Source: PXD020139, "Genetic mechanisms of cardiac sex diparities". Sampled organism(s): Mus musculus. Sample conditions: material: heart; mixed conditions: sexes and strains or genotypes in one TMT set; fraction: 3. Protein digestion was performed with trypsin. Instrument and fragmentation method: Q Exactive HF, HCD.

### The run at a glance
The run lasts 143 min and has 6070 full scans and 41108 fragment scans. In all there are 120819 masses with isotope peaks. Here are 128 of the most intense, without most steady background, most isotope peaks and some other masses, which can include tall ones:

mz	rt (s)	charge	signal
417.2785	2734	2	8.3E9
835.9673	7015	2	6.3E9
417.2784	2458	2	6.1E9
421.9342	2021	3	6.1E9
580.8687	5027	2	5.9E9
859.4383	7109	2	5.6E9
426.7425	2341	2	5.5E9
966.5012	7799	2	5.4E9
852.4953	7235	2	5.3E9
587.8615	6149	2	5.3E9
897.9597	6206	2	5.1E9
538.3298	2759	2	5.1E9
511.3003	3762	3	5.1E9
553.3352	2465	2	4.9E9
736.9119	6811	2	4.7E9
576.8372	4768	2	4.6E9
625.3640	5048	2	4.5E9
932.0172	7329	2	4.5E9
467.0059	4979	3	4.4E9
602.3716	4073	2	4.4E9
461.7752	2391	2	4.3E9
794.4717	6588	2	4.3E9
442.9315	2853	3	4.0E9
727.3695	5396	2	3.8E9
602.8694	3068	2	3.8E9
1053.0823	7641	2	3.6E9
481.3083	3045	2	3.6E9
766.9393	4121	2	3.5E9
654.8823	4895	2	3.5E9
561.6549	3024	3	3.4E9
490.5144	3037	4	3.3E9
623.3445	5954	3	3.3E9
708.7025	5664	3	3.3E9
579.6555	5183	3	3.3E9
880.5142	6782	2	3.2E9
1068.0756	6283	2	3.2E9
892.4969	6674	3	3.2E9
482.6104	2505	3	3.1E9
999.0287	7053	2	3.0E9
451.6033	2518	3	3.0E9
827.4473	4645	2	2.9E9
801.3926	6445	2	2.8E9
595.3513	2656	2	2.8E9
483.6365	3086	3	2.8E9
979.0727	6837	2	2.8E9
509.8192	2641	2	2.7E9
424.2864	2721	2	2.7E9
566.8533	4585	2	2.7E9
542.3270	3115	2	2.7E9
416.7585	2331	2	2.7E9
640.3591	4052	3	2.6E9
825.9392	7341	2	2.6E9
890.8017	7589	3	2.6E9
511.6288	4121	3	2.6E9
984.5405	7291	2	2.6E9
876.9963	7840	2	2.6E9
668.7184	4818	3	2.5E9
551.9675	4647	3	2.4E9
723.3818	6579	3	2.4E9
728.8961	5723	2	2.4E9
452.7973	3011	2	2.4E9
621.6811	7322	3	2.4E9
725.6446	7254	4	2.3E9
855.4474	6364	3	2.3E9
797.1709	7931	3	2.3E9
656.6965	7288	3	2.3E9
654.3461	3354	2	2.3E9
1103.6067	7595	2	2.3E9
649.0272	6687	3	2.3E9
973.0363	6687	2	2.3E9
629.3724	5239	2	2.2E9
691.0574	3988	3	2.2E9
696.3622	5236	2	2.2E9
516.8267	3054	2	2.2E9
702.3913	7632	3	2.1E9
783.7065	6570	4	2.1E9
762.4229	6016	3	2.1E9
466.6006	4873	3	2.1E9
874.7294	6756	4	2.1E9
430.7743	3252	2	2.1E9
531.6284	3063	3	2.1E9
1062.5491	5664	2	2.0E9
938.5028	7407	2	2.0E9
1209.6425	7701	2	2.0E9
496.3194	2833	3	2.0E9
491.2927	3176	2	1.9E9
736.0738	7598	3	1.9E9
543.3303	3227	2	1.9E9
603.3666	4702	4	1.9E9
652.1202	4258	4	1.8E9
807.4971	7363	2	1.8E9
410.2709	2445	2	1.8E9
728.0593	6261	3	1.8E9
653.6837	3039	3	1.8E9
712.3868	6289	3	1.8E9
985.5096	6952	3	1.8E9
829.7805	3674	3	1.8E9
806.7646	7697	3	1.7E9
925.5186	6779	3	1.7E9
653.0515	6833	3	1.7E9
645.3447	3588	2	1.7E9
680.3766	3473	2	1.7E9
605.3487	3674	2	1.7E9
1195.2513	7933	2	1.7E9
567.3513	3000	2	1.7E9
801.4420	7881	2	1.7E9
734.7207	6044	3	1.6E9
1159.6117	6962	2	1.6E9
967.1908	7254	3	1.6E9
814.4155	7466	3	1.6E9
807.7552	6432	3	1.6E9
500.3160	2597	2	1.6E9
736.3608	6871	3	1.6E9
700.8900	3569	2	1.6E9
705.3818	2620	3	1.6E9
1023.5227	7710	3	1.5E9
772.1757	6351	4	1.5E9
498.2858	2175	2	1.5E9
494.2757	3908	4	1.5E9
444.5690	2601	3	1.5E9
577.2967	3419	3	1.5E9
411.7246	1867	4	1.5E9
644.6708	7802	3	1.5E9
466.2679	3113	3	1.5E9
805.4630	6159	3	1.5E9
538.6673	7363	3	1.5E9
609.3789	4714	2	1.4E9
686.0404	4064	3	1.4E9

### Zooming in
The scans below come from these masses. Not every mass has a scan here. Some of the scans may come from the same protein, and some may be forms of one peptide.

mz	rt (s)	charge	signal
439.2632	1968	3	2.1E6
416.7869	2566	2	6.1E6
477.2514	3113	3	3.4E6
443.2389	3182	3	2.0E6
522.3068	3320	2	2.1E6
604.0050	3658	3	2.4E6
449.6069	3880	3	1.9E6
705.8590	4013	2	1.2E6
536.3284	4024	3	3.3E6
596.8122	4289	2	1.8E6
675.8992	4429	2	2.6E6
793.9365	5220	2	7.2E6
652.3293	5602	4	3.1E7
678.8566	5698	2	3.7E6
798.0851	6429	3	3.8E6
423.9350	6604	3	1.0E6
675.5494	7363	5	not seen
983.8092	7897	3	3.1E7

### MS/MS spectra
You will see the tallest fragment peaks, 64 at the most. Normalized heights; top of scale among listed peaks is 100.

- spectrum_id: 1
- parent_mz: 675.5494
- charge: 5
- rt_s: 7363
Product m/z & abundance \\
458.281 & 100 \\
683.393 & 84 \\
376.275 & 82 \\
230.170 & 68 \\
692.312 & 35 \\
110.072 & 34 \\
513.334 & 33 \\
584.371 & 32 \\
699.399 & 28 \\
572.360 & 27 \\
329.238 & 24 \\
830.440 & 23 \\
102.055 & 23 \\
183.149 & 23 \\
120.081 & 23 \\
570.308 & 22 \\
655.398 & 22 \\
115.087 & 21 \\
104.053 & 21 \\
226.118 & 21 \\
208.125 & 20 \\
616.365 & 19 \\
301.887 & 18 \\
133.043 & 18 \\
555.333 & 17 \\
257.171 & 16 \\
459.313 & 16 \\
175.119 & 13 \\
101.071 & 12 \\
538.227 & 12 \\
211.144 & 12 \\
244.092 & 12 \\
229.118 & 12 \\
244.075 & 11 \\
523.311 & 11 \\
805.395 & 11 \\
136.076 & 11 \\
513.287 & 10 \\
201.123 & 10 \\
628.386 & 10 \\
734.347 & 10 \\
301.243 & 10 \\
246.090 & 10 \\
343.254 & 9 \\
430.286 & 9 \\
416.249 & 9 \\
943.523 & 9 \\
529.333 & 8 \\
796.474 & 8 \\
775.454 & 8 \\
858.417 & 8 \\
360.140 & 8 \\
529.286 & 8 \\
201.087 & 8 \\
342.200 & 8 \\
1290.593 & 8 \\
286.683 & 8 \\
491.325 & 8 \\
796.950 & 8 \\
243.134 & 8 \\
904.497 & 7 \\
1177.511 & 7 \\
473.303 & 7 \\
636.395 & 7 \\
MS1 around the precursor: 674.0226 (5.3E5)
Rank 1: (+229.16)-VEPQLAEDQ(+0.98)PVHGDLDLVMNLMDAHK(+229.16) (tentative, 55%) or (+229.16)-VEPQLAEDQPVHGDLDLVMN(+0.98)LMDAHK(+229.16) (doubtful, 30%) or (+229.16)-VEPQLAEDQPVHGDLDLVMNLMDAHK(+229.16) at M+1 (doubtful, 5%)
Either deamidation, or the instrument picked a heavier isotope.
Fragments explained for the leading candidate:
101.071  imm. Q
102.055  imm. E
104.053  imm. M
110.072  imm. H
201.087  int(AE)
201.123  int(DL-CO)
226.118  int(PQ)
229.118  int(DL)
230.170  cleaved tag
246.090  int(MN)
257.171  y2^2
301.243  a1
329.238  b1
342.200  int(LDL)
376.275  y1
430.286  a2
458.281  b2
513.334  y2
529.286  y7^2
555.333  b3
584.371  y3
655.398  a4
683.393  b4
699.399  y4
796.474  b5
830.440  y5
943.523  y6

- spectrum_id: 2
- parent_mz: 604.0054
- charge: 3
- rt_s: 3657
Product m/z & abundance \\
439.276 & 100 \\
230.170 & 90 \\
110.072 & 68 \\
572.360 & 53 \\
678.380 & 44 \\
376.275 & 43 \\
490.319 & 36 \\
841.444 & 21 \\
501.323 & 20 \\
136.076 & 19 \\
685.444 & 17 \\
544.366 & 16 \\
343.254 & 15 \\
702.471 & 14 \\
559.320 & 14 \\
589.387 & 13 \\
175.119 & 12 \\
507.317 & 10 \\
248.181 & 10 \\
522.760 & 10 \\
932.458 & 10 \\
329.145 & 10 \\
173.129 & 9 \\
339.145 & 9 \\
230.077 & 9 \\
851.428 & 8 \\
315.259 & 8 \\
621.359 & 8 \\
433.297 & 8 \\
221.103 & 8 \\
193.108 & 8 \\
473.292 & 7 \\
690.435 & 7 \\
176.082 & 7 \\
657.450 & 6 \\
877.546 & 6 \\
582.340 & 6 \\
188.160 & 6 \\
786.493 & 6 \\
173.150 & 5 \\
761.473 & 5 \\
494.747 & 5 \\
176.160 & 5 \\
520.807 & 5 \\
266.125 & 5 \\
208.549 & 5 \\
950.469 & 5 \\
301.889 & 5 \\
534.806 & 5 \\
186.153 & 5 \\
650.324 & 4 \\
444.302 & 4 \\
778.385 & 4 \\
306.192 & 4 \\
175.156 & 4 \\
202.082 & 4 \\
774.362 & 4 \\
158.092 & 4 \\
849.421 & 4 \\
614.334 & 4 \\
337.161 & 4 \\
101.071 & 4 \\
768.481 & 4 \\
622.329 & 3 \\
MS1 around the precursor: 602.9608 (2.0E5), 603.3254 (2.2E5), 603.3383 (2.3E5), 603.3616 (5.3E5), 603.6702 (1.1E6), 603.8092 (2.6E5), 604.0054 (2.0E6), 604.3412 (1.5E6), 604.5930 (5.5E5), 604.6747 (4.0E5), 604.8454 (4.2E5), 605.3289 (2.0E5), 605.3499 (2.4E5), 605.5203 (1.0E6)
Rank 1: NDVLAHQATVATVNK(+229.16) (confident, 99%)
Peaks accounted for:
101.071  imm. Q
110.072  imm. H
202.082  a2
230.077  b2
230.170  cleaved tag
329.145  b3
337.161  int(AHQ)
376.275  y1
473.292  y2-NH3
490.319  y2
572.360  y3-NH3
589.387  y3
622.329  a6
650.324  b6
690.435  y4
761.473  y5
778.385  b7
849.421  b8
932.458  b9-H2O
950.469  b9

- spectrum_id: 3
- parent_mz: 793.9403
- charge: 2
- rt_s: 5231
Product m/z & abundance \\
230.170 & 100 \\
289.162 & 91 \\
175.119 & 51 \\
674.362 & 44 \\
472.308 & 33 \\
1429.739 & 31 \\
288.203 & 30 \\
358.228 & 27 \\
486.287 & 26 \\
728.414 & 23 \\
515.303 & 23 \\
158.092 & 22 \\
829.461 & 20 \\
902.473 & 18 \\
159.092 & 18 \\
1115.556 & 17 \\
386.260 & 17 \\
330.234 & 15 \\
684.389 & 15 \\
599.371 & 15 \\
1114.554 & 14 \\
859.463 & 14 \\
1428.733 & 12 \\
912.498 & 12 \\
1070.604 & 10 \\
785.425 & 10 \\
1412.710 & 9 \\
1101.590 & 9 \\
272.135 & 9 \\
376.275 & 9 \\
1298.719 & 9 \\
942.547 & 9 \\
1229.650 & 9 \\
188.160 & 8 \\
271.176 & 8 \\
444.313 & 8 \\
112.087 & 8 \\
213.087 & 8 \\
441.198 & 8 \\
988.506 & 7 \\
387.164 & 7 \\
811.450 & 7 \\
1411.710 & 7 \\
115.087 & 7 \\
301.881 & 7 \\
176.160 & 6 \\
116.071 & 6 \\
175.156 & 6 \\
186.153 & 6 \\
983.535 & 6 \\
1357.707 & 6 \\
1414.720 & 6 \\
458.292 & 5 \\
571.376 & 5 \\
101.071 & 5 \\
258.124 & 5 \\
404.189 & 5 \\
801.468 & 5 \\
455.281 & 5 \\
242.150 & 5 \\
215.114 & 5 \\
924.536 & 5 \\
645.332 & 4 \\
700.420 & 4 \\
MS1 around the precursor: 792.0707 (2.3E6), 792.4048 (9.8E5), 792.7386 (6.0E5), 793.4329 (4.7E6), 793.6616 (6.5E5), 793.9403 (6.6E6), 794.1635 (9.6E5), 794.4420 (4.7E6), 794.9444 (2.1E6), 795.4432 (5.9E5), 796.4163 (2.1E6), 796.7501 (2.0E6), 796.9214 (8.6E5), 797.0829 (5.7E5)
Rank 1: (+229.16)-QQLETLQLDGGR (confident, 99%)
Peaks accounted for:
101.071  imm. Q
112.087  imm. R-NH3
158.092  y1-NH3
175.119  y1
215.114  y2-NH3
230.170  cleaved tag
242.150  int(QL)
272.135  y3-NH3
289.162  y3
330.234  a1
358.228  b1
387.164  y4-NH3
404.189  y4
458.292  a2
486.287  b2
571.376  a3
599.371  b3
645.332  y6
700.420  a4
728.414  b4
785.425  prec-NH3^2
801.468  a5
811.450  b5-H2O
829.461  b5
859.463  y8
924.536  b6-H2O
942.547  b6
988.506  y9
1070.604  b7
1101.590  y10
1229.650  y11
1298.719  b9

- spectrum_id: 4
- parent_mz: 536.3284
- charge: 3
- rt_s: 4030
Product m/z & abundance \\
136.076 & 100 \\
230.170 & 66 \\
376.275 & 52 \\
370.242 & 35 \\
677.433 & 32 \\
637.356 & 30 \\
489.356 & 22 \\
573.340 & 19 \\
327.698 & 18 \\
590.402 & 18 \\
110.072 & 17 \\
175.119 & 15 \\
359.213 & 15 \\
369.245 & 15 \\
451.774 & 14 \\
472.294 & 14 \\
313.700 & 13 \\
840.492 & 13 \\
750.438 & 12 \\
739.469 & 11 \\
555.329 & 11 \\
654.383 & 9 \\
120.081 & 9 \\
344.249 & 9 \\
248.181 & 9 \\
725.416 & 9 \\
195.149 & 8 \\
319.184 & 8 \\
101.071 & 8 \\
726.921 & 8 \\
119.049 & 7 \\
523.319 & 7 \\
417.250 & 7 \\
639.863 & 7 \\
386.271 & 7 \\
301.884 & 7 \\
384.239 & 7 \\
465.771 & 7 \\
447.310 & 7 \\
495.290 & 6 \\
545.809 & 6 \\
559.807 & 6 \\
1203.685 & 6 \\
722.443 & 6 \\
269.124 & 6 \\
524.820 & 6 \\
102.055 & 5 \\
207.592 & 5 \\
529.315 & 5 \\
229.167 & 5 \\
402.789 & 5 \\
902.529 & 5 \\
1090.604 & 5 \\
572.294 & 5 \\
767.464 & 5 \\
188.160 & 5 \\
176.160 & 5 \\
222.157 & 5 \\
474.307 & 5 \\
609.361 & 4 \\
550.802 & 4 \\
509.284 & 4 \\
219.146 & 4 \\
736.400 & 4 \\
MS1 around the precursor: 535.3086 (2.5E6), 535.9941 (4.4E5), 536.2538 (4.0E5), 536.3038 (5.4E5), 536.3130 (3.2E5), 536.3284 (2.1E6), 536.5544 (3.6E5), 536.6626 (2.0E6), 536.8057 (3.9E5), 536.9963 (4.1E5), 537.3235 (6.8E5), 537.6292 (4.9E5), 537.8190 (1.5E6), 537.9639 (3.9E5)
Rank 1: (+229.16)-RPGNIYSTLK(+229.16) (confident, 99%)
Peaks accounted for:
136.076  imm. Y
230.170  cleaved tag
269.124  int(PGN)
319.184  b4-NH3^2
327.698  b4^2
376.275  y1
384.239  b5^2
386.271  b1
465.771  b6^2
489.356  y2
509.284  b7^2
523.319  b3-NH3
550.802  b8-H2O^2
559.807  b8^2
590.402  y3
637.356  b4-NH3
654.383  b4
677.433  y4
739.469  a5
750.438  b5-NH3
767.464  b5
840.492  y5
1203.685  y9-H2O

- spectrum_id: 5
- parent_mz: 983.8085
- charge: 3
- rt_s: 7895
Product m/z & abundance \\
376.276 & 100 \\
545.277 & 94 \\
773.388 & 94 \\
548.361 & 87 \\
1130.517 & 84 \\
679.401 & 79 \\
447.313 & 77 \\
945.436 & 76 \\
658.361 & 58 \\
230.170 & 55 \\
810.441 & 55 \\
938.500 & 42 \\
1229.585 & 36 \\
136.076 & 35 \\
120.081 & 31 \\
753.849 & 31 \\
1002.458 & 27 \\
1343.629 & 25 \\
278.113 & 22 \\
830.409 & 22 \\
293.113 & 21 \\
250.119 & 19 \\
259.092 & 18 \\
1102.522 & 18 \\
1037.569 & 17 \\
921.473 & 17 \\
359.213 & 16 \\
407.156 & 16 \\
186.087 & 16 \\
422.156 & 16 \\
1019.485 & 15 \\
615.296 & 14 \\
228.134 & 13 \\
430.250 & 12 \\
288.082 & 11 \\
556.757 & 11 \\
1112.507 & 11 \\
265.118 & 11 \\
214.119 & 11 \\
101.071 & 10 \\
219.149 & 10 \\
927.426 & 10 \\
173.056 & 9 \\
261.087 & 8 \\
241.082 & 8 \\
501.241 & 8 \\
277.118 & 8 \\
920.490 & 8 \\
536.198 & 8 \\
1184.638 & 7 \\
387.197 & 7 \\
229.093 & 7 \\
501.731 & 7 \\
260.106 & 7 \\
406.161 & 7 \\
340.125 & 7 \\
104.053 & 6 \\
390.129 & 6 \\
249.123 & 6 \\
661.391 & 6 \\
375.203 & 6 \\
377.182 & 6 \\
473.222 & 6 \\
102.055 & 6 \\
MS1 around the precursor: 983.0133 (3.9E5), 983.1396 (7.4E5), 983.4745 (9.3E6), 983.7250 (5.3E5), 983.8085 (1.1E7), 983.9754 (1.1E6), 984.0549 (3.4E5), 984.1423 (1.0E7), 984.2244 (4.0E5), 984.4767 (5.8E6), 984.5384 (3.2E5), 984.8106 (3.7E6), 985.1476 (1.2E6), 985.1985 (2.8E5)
Rank 1: no reliable match

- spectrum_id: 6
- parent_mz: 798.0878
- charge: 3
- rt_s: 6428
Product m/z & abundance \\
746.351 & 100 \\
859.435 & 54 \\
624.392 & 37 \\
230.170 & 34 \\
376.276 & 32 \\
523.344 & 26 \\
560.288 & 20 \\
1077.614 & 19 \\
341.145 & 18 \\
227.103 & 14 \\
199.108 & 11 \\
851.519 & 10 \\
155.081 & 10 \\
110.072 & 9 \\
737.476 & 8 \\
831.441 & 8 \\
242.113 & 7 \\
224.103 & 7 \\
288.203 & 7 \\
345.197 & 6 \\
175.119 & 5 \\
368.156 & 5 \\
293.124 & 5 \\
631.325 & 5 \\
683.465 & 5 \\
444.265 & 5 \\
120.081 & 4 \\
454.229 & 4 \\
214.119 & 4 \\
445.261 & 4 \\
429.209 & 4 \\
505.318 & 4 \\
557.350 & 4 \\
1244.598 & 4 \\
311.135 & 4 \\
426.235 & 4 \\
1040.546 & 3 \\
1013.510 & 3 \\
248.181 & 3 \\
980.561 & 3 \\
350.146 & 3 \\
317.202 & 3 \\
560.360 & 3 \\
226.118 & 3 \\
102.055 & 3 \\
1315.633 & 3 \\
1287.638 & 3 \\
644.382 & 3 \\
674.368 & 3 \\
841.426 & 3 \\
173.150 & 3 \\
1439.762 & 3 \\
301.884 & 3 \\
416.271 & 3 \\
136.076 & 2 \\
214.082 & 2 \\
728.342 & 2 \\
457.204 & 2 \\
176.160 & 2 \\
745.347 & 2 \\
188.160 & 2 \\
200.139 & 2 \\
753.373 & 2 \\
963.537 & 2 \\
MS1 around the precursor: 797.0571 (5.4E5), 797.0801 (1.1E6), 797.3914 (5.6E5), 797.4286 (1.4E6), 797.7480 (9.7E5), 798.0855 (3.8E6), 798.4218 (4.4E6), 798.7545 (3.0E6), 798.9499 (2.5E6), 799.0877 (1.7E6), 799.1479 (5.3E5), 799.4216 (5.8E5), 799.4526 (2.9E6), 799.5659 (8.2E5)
Rank 1: (+229.16)-SQDADLPGSSGAPENLTFK(+229.16) (confident, 99%)
Peaks accounted for:
102.055  imm. E
120.081  imm. F
155.081  int(PG)
199.108  int(PE-CO)
224.103  int(PGS-H2O)
226.118  int(GAP)
227.103  int(PE)
230.170  cleaved tag
242.113  int(PGS)
317.202  b1
341.145  int(PEN)
376.276  y1
445.261  b2
454.229  int(PENL)
457.204  int(PGSSGA)
523.344  y2
560.288  b3
624.392  y3
631.325  b4
728.342  b5-H2O
737.476  y4
746.351  b5
831.441  a6
841.426  b6-H2O
851.519  y5
859.435  b6
963.537  y6-NH3
980.561  y6
1013.510  b8
1077.614  y7
1244.598  b11
1287.638  a12
1315.633  b12

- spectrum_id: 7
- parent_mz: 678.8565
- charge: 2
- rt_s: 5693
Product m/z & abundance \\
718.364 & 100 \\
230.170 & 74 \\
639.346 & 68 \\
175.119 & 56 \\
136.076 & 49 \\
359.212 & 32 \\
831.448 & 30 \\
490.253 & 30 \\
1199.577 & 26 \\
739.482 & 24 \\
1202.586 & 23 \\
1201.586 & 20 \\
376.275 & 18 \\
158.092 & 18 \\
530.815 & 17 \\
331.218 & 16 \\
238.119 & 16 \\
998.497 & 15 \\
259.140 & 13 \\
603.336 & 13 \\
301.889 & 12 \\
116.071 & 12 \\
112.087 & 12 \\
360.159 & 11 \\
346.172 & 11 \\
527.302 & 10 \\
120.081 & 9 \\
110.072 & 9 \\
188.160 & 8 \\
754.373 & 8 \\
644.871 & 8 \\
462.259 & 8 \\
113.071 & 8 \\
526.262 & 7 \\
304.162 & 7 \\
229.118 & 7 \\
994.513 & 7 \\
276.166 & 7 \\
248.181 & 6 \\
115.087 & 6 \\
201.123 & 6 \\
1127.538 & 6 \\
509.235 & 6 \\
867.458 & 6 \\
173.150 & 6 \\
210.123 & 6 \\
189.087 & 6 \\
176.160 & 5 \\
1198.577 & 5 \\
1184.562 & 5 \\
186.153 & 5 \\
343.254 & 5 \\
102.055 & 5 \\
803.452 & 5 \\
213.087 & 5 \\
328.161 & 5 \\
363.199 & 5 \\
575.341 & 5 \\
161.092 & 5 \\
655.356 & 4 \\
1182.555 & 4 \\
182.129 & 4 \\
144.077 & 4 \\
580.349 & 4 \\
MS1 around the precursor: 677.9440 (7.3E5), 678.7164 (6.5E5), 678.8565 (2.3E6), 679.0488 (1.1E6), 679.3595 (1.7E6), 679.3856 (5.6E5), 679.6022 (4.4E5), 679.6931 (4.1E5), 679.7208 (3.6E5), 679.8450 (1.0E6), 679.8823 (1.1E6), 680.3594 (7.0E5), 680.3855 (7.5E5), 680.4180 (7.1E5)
Rank 1: (+229.16)-EMIDIYSTR (confident, 99%)
Peaks accounted for:
102.055  imm. E
112.087  imm. R-NH3
136.076  imm. Y
158.092  y1-NH3
161.092  int(ST-CO)
175.119  y1
189.087  int(ST)
201.123  int(ID-CO)
229.118  int(ID)
230.170  cleaved tag
259.140  y2-NH3
276.166  y2
331.218  a1
346.172  y3-NH3
359.212  b1
360.159  int(MID)
363.199  y3
462.259  a2
490.253  b2
509.235  y4-NH3
526.262  y4
575.341  a3
603.336  b3
639.346  y5
718.364  b4
754.373  y6
803.452  a5
831.448  b5
867.458  y7
994.513  b6
998.497  y8

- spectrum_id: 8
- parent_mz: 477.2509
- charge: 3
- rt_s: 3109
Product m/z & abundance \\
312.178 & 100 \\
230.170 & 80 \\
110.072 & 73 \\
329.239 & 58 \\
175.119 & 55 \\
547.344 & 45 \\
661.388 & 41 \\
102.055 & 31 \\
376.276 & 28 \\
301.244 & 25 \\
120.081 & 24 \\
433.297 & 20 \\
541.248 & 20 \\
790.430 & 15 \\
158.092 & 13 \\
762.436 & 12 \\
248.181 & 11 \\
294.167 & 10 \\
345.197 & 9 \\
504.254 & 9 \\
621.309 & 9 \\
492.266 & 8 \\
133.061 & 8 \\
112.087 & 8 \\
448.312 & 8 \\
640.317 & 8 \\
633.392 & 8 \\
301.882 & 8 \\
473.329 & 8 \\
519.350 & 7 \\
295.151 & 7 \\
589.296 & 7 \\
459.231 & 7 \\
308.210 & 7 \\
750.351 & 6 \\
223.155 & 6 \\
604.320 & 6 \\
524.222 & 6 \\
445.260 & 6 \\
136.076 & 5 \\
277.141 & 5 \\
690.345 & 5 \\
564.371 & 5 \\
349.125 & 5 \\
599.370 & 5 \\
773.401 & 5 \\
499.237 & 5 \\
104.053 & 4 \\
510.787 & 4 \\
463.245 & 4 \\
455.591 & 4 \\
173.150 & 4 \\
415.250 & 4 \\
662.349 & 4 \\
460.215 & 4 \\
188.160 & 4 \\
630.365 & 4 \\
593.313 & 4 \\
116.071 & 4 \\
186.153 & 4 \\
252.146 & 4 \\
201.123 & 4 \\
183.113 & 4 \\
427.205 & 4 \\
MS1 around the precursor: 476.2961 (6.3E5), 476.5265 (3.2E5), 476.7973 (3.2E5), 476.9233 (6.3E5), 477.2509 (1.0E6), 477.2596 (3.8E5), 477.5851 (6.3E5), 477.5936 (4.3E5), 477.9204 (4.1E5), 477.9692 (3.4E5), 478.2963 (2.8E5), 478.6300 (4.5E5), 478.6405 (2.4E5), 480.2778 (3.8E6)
Rank 1: (+229.16)-VFANEVNDHR (confident, 99%)
Peaks accounted for:
102.055  imm. E
110.072  imm. H
112.087  imm. R-NH3
120.081  imm. F
158.092  y1-NH3
175.119  y1
230.170  cleaved tag
294.167  y2-H2O
295.151  y2-NH3
301.244  a1
312.178  y2
329.239  b1
427.205  y3
448.312  a2
519.350  a3
524.222  y4-NH3
541.248  y4
547.344  b3
633.392  a4
640.317  y5
661.388  b4
762.436  a5
773.401  b5-NH3
790.430  b5

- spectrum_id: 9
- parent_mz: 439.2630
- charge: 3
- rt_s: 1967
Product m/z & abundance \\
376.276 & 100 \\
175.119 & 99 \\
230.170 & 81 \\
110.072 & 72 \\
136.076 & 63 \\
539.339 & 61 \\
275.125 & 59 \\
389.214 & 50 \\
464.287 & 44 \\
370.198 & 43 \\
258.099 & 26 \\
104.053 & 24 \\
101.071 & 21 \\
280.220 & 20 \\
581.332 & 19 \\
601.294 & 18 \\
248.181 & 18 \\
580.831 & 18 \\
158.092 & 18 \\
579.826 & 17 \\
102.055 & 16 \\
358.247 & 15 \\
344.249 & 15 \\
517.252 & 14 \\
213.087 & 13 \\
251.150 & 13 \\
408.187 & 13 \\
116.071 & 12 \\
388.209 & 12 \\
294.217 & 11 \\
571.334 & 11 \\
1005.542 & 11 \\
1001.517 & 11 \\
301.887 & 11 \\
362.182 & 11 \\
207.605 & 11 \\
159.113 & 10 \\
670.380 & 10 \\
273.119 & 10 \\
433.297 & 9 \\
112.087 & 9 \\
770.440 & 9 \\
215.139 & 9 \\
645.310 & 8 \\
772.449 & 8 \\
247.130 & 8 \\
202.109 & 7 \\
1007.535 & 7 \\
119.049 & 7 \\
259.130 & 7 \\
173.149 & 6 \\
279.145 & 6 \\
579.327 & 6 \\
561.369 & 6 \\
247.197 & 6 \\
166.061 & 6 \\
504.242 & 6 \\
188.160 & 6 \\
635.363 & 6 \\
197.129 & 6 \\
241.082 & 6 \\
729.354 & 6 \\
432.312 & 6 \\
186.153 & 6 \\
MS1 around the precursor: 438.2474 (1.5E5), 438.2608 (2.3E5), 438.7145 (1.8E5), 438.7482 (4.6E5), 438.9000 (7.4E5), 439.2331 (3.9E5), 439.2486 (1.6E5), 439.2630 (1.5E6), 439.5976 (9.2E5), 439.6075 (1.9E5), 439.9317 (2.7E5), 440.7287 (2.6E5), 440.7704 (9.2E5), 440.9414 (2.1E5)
Rank 1: (+229.16)-K(+229.16)QPDVDR (confident, 99%)
Peaks accounted for:
101.071  imm. Q
112.087  imm. R-NH3
158.092  y1-NH3
175.119  y1
230.170  cleaved tag
273.119  y2-NH3
294.217  b1^2
358.247  b2^2
389.214  y3
464.287  b4^2
504.242  y4
571.334  b6^2
601.294  y5
729.354  y6

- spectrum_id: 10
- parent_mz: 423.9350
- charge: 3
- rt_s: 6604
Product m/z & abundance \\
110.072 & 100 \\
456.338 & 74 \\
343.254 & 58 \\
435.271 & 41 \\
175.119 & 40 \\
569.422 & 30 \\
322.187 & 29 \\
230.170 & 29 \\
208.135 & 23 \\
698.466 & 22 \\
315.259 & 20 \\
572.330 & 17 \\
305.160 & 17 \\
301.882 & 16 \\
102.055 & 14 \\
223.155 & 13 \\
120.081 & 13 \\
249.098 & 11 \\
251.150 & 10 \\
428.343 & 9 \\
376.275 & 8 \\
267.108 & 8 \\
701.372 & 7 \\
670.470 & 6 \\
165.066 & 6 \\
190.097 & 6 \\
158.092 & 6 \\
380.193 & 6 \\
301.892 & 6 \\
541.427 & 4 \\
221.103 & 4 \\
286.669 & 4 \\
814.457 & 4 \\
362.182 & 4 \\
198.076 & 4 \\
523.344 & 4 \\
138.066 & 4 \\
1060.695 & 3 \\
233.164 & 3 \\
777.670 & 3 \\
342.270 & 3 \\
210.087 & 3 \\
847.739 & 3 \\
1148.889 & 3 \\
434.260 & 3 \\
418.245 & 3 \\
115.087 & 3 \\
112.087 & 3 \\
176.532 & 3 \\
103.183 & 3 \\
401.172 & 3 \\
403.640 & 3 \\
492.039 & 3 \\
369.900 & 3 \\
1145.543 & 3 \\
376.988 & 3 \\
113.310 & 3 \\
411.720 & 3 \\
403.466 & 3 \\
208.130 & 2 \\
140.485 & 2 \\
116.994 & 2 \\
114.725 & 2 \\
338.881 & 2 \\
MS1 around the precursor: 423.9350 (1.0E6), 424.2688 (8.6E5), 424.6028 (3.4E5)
Rank 1: (+229.16)-ILLEHIFR (confident, 99%)
Peaks accounted for:
102.055  imm. E
110.072  imm. H
112.087  imm. R-NH3
120.081  imm. F
158.092  y1-NH3
175.119  y1
223.155  int(HI-CO)
230.170  cleaved tag
249.098  int(EH-H2O)
251.150  int(HI)
267.108  int(EH)
286.669  y4^2
305.160  y2-NH3
315.259  a1
322.187  y2
343.254  b1
362.182  int(LEH-H2O)
380.193  int(LEH)
418.245  y3-NH3
428.343  a2
435.271  y3
456.338  b2
541.427  a3
569.422  b3
572.330  y4
670.470  a4
698.466  b4
701.372  y5
814.457  y6

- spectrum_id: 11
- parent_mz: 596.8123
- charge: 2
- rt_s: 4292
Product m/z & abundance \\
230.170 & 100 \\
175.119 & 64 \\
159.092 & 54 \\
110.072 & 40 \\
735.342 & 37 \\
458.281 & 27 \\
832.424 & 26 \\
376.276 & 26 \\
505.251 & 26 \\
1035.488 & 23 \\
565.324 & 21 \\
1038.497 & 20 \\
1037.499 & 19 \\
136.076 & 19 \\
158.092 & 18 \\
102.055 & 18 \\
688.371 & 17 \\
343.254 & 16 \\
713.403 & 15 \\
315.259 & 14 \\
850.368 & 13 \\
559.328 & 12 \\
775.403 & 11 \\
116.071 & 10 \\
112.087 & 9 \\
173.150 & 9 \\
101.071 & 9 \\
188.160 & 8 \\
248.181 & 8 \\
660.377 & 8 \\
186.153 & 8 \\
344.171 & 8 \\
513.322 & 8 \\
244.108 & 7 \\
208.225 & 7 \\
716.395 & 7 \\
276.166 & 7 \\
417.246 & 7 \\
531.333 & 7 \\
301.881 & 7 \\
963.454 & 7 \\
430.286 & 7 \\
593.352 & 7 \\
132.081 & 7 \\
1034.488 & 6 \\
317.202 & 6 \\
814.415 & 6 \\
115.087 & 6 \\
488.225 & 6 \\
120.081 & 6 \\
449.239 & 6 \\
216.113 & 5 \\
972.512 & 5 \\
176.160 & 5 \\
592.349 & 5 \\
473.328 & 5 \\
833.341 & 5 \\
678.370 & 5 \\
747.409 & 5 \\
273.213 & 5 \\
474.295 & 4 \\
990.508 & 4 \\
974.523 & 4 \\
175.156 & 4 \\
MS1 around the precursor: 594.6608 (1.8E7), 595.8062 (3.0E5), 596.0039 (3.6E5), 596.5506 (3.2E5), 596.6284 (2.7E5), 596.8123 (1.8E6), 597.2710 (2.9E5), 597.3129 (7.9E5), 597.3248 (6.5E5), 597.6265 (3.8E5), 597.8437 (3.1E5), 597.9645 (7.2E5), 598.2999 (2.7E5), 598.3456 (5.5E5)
Rank 1: (+229.16)-IDTESGWR (confident, 99%)
Peaks accounted for:
102.055  imm. E
112.087  imm. R-NH3
158.092  y1-NH3
159.092  imm. W
175.119  y1
216.113  int(GW-CO)
230.170  cleaved tag
244.108  int(GW)
315.259  a1
343.254  b1
344.171  y2-NH3
430.286  a2
458.281  b2
488.225  y4-NH3
505.251  y4
531.333  a3
559.328  b3
660.377  a4
688.371  b4
735.342  y6
747.409  a5
775.403  b5
814.415  b6-H2O
832.424  b6
833.341  y7-NH3
850.368  y7

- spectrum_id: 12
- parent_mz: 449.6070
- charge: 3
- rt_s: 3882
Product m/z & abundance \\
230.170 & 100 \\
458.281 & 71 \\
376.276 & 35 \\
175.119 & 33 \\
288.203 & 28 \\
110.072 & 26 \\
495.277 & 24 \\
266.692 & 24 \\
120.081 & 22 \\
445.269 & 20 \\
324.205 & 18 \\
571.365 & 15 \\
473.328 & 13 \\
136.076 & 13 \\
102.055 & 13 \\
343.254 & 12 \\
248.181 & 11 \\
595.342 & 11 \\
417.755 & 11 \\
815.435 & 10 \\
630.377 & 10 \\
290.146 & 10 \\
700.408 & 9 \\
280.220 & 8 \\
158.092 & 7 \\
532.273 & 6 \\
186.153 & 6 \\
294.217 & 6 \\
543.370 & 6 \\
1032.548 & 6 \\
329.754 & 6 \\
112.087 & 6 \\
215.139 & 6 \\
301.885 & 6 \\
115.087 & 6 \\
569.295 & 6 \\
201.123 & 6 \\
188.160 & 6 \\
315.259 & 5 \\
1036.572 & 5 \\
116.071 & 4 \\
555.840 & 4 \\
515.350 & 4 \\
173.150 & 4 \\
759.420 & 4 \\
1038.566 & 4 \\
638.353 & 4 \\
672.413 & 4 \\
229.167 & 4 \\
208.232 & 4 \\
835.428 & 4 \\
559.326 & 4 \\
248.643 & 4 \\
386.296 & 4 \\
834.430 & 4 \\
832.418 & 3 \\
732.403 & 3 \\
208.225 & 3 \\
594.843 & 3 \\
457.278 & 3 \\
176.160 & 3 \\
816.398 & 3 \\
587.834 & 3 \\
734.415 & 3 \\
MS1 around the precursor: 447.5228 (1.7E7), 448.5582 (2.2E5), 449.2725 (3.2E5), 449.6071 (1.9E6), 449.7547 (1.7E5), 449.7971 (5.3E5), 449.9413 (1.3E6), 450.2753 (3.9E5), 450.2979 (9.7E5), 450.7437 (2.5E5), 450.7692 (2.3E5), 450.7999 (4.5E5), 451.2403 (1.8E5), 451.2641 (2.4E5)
Rank 1: (+229.16)-IDLEDRK(+229.16) (confident, 99%)
Peaks accounted for:
102.055  imm. E
112.087  imm. R-NH3
230.170  cleaved tag
266.692  y2^2
315.259  a1
324.205  y3^2
343.254  b1
376.276  y1
445.269  y5^2
458.281  b2
515.350  y2-NH3
543.370  a3
571.365  b3
630.377  y3-NH3
672.413  a4
700.408  b4
759.420  y4-NH3
815.435  b5

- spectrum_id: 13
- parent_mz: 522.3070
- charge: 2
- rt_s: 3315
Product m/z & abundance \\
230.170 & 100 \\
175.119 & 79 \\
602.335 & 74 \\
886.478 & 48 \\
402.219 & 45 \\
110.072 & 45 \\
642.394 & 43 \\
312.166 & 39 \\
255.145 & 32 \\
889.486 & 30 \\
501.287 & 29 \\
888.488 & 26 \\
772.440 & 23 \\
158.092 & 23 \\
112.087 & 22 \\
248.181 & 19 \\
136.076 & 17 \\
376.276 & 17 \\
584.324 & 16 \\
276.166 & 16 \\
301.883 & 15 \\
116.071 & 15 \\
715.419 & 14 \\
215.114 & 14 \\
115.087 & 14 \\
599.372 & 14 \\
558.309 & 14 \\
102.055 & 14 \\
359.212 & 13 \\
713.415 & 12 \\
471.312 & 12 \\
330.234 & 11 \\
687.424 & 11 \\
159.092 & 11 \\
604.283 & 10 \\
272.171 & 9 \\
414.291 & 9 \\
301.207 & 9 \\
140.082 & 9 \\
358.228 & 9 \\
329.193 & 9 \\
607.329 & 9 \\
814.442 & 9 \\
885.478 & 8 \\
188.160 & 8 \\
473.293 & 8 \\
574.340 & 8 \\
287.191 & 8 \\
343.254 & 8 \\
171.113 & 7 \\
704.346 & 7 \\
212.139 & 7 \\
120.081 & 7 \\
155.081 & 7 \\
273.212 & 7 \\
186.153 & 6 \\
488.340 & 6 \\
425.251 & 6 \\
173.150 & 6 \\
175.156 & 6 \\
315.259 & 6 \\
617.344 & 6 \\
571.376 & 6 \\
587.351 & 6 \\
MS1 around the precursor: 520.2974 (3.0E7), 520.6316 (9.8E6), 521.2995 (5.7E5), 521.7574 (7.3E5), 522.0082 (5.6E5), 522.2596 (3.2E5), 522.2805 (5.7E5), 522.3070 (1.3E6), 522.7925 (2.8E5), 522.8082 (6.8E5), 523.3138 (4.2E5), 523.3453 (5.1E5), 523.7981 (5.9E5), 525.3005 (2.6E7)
Rank 1: (+229.16)-GDVTIGPR (confident, 99%)
Peaks accounted for:
112.087  imm. R-NH3
158.092  y1-NH3
175.119  y1
230.170  cleaved tag
255.145  y2-NH3
272.171  y2
287.191  b1
312.166  y3-NH3
329.193  y3
402.219  b2
425.251  y4-NH3
473.293  a3
501.287  b3
574.340  a4
584.324  b4-H2O
602.335  b4
642.394  y6
687.424  a5
715.419  b5
772.440  b6

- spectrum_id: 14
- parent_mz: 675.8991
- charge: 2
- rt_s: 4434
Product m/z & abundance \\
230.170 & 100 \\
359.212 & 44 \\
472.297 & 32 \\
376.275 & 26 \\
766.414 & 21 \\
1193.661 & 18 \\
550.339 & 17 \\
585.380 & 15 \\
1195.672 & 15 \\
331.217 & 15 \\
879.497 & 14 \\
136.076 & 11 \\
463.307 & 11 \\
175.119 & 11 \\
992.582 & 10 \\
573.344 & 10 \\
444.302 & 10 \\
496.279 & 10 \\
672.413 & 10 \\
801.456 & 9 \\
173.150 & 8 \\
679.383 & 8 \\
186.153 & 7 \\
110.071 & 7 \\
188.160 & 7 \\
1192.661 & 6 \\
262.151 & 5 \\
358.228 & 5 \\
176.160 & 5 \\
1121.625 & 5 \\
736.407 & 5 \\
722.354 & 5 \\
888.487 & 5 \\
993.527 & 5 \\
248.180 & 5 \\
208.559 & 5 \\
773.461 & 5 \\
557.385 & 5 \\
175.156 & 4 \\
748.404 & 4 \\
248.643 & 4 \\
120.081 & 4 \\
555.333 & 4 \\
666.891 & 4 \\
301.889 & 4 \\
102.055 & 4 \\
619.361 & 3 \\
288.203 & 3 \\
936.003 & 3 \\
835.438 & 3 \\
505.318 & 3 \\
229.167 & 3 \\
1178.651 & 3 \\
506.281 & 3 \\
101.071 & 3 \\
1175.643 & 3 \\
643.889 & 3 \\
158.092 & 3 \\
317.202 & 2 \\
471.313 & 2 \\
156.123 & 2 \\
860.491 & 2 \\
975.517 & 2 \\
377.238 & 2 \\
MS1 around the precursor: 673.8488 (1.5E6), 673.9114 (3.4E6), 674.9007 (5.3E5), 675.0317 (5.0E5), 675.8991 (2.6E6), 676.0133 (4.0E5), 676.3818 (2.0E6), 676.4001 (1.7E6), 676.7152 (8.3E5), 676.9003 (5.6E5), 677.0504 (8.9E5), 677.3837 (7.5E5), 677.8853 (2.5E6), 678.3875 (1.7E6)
Rank 1: (+229.16)-ELLSESSK(+229.16) (confident, 99%)
Peaks accounted for:
102.055  imm. E
230.170  cleaved tag
331.217  a1
359.212  b1
376.275  y1
444.302  a2
463.307  y2
472.297  b2
550.339  y3
557.385  a3
585.380  b3
666.891  prec-H2O^2
672.413  b4
679.383  y4
748.404  y5-H2O
766.414  y5
773.461  a5
801.456  b5
860.491  a6
879.497  y6
888.487  b6
975.517  b7
992.582  y7

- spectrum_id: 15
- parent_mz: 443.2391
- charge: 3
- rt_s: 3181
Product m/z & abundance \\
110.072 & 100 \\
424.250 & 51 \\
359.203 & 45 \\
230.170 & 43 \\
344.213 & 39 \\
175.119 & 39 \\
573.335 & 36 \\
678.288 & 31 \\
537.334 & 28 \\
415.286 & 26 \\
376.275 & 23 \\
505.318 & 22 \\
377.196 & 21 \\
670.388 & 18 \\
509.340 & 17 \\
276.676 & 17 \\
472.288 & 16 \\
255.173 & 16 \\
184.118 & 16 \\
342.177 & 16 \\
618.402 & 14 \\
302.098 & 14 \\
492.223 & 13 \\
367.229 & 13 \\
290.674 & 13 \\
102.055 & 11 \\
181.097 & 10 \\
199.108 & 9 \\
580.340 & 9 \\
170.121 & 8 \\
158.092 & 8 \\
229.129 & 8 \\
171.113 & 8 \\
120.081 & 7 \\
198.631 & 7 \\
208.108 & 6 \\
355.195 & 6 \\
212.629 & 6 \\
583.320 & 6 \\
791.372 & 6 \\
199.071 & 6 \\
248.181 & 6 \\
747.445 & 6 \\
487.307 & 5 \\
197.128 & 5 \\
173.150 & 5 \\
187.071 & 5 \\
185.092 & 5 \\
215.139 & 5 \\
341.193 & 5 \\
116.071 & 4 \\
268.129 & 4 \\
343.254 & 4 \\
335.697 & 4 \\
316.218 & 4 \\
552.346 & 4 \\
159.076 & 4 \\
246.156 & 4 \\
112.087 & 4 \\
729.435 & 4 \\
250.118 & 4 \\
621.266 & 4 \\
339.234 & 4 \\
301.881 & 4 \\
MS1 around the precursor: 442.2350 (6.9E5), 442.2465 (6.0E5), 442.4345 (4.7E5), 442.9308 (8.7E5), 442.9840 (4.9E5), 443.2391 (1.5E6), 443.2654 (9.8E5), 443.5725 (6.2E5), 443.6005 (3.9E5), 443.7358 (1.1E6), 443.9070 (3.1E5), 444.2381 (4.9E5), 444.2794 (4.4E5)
Rank 1: (+229.16)-HGLIGEDMAR (confident, 99%)
Peaks accounted for:
102.055  imm. E
110.072  imm. H
112.087  imm. R-NH3
158.092  y1-NH3
159.076  int(GE-CO)
171.113  int(GL)
175.119  y1
184.118  b1^2
187.071  int(GE)
212.629  b2^2
229.129  y2-NH3
230.170  cleaved tag
246.156  y2
302.098  int(GED)
339.234  a1
367.229  b1
377.196  y3
424.250  b2
492.223  y4
509.340  a3
537.334  b3
621.266  y5
678.288  y6
791.372  y7

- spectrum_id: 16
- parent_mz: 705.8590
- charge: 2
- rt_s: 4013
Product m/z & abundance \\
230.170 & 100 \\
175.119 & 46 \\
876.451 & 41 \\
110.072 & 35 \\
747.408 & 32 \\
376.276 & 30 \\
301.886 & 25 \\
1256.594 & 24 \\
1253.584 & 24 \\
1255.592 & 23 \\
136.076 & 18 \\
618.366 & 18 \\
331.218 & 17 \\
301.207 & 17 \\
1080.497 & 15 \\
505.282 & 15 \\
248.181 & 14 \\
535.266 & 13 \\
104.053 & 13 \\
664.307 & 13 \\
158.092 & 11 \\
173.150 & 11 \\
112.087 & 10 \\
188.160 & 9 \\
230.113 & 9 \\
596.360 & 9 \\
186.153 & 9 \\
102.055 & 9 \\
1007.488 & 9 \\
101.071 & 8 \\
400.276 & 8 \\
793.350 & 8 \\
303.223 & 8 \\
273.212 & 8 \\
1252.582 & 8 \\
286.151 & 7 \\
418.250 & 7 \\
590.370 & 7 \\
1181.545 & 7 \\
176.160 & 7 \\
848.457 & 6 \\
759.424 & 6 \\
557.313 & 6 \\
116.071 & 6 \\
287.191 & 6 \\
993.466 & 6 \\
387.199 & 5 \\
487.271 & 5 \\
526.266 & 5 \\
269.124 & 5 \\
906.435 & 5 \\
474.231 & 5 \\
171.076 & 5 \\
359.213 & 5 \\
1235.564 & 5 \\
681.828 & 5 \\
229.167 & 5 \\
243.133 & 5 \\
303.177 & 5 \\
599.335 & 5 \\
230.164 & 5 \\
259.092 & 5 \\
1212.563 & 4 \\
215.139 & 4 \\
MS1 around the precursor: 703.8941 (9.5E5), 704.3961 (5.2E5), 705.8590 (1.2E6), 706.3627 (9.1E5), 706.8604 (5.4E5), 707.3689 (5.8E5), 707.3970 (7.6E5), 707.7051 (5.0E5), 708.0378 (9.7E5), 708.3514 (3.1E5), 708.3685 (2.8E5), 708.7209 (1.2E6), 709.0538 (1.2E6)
Rank 1: (+229.16)-TSSLEEMTQR (confident, 99%)
Peaks accounted for:
101.071  imm. Q
102.055  imm. E
104.053  imm. M
112.087  imm. R-NH3
158.092  y1-NH3
175.119  y1
230.170  cleaved tag
286.151  y2-NH3
303.177  y2
303.223  a1
331.218  b1
387.199  y3-NH3
418.250  b2
487.271  b3-H2O
505.282  b3
535.266  y4
590.370  a4
618.366  b4
664.307  y5
747.408  b5
793.350  y6
848.457  a6
876.451  b6
906.435  y7
993.466  y8
1007.488  b7
1080.497  y9

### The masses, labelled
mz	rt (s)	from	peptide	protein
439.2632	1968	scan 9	(+229.16)-K(+229.16)QPDVDR	Macf1
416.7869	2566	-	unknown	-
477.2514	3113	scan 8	(+229.16)-VFANEVNDHR	Macf1
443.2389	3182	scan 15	(+229.16)-HGLIGEDMAR	Macf1
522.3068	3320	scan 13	(+229.16)-GDVTIGPR	Dctn6
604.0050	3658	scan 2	NDVLAHQATVATVNK(+229.16)	Macf1
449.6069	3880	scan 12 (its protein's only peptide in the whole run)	(+229.16)-IDLEDRK(+229.16)	Rab7b (rests on one peptide)
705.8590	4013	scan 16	(+229.16)-TSSLEEMTQR	Macf1
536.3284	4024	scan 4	(+229.16)-RPGNIYSTLK(+229.16)	Rftn1
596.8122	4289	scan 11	(+229.16)-IDTESGWR	Macf1
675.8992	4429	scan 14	(+229.16)-ELLSESSK(+229.16)	Macf1
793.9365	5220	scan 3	(+229.16)-QQLETLQLDGGR	Krt7 (or a close relative)
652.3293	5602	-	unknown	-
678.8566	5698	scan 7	(+229.16)-EMIDIYSTR	Psmd3
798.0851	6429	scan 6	(+229.16)-SQDADLPGSSGAPENLTFK(+229.16)	Afdn
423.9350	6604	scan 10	(+229.16)-ILLEHIFR	Rftn1
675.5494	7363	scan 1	(+229.16)-VEPQLAEDQ(+0.98)PVHGDLDLVMNLMDAHK(+229.16) (uncertain)	Macf1
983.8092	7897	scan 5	unknown	-

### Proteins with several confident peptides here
- Scans 1, 2, 8, 9, 11, 14, 15 and 16: 8 peptides of Microtubule-actin cross-linking factor 1, isoforms 1/2/3/4 (Macf1, Q9QXZ0). These scans cover residues 2514-2523, 2628-2635, 2773-2780, 4966-4975, 6227-6241, 6443-6452, 6636-6661 and 6889-6895 of its 7354 residues.
- Scans 4 and 10: 2 peptides of Raftlin (Rftn1, Q6A0D4). These scans cover residues 15-24 and 95-102 of its 554 residues.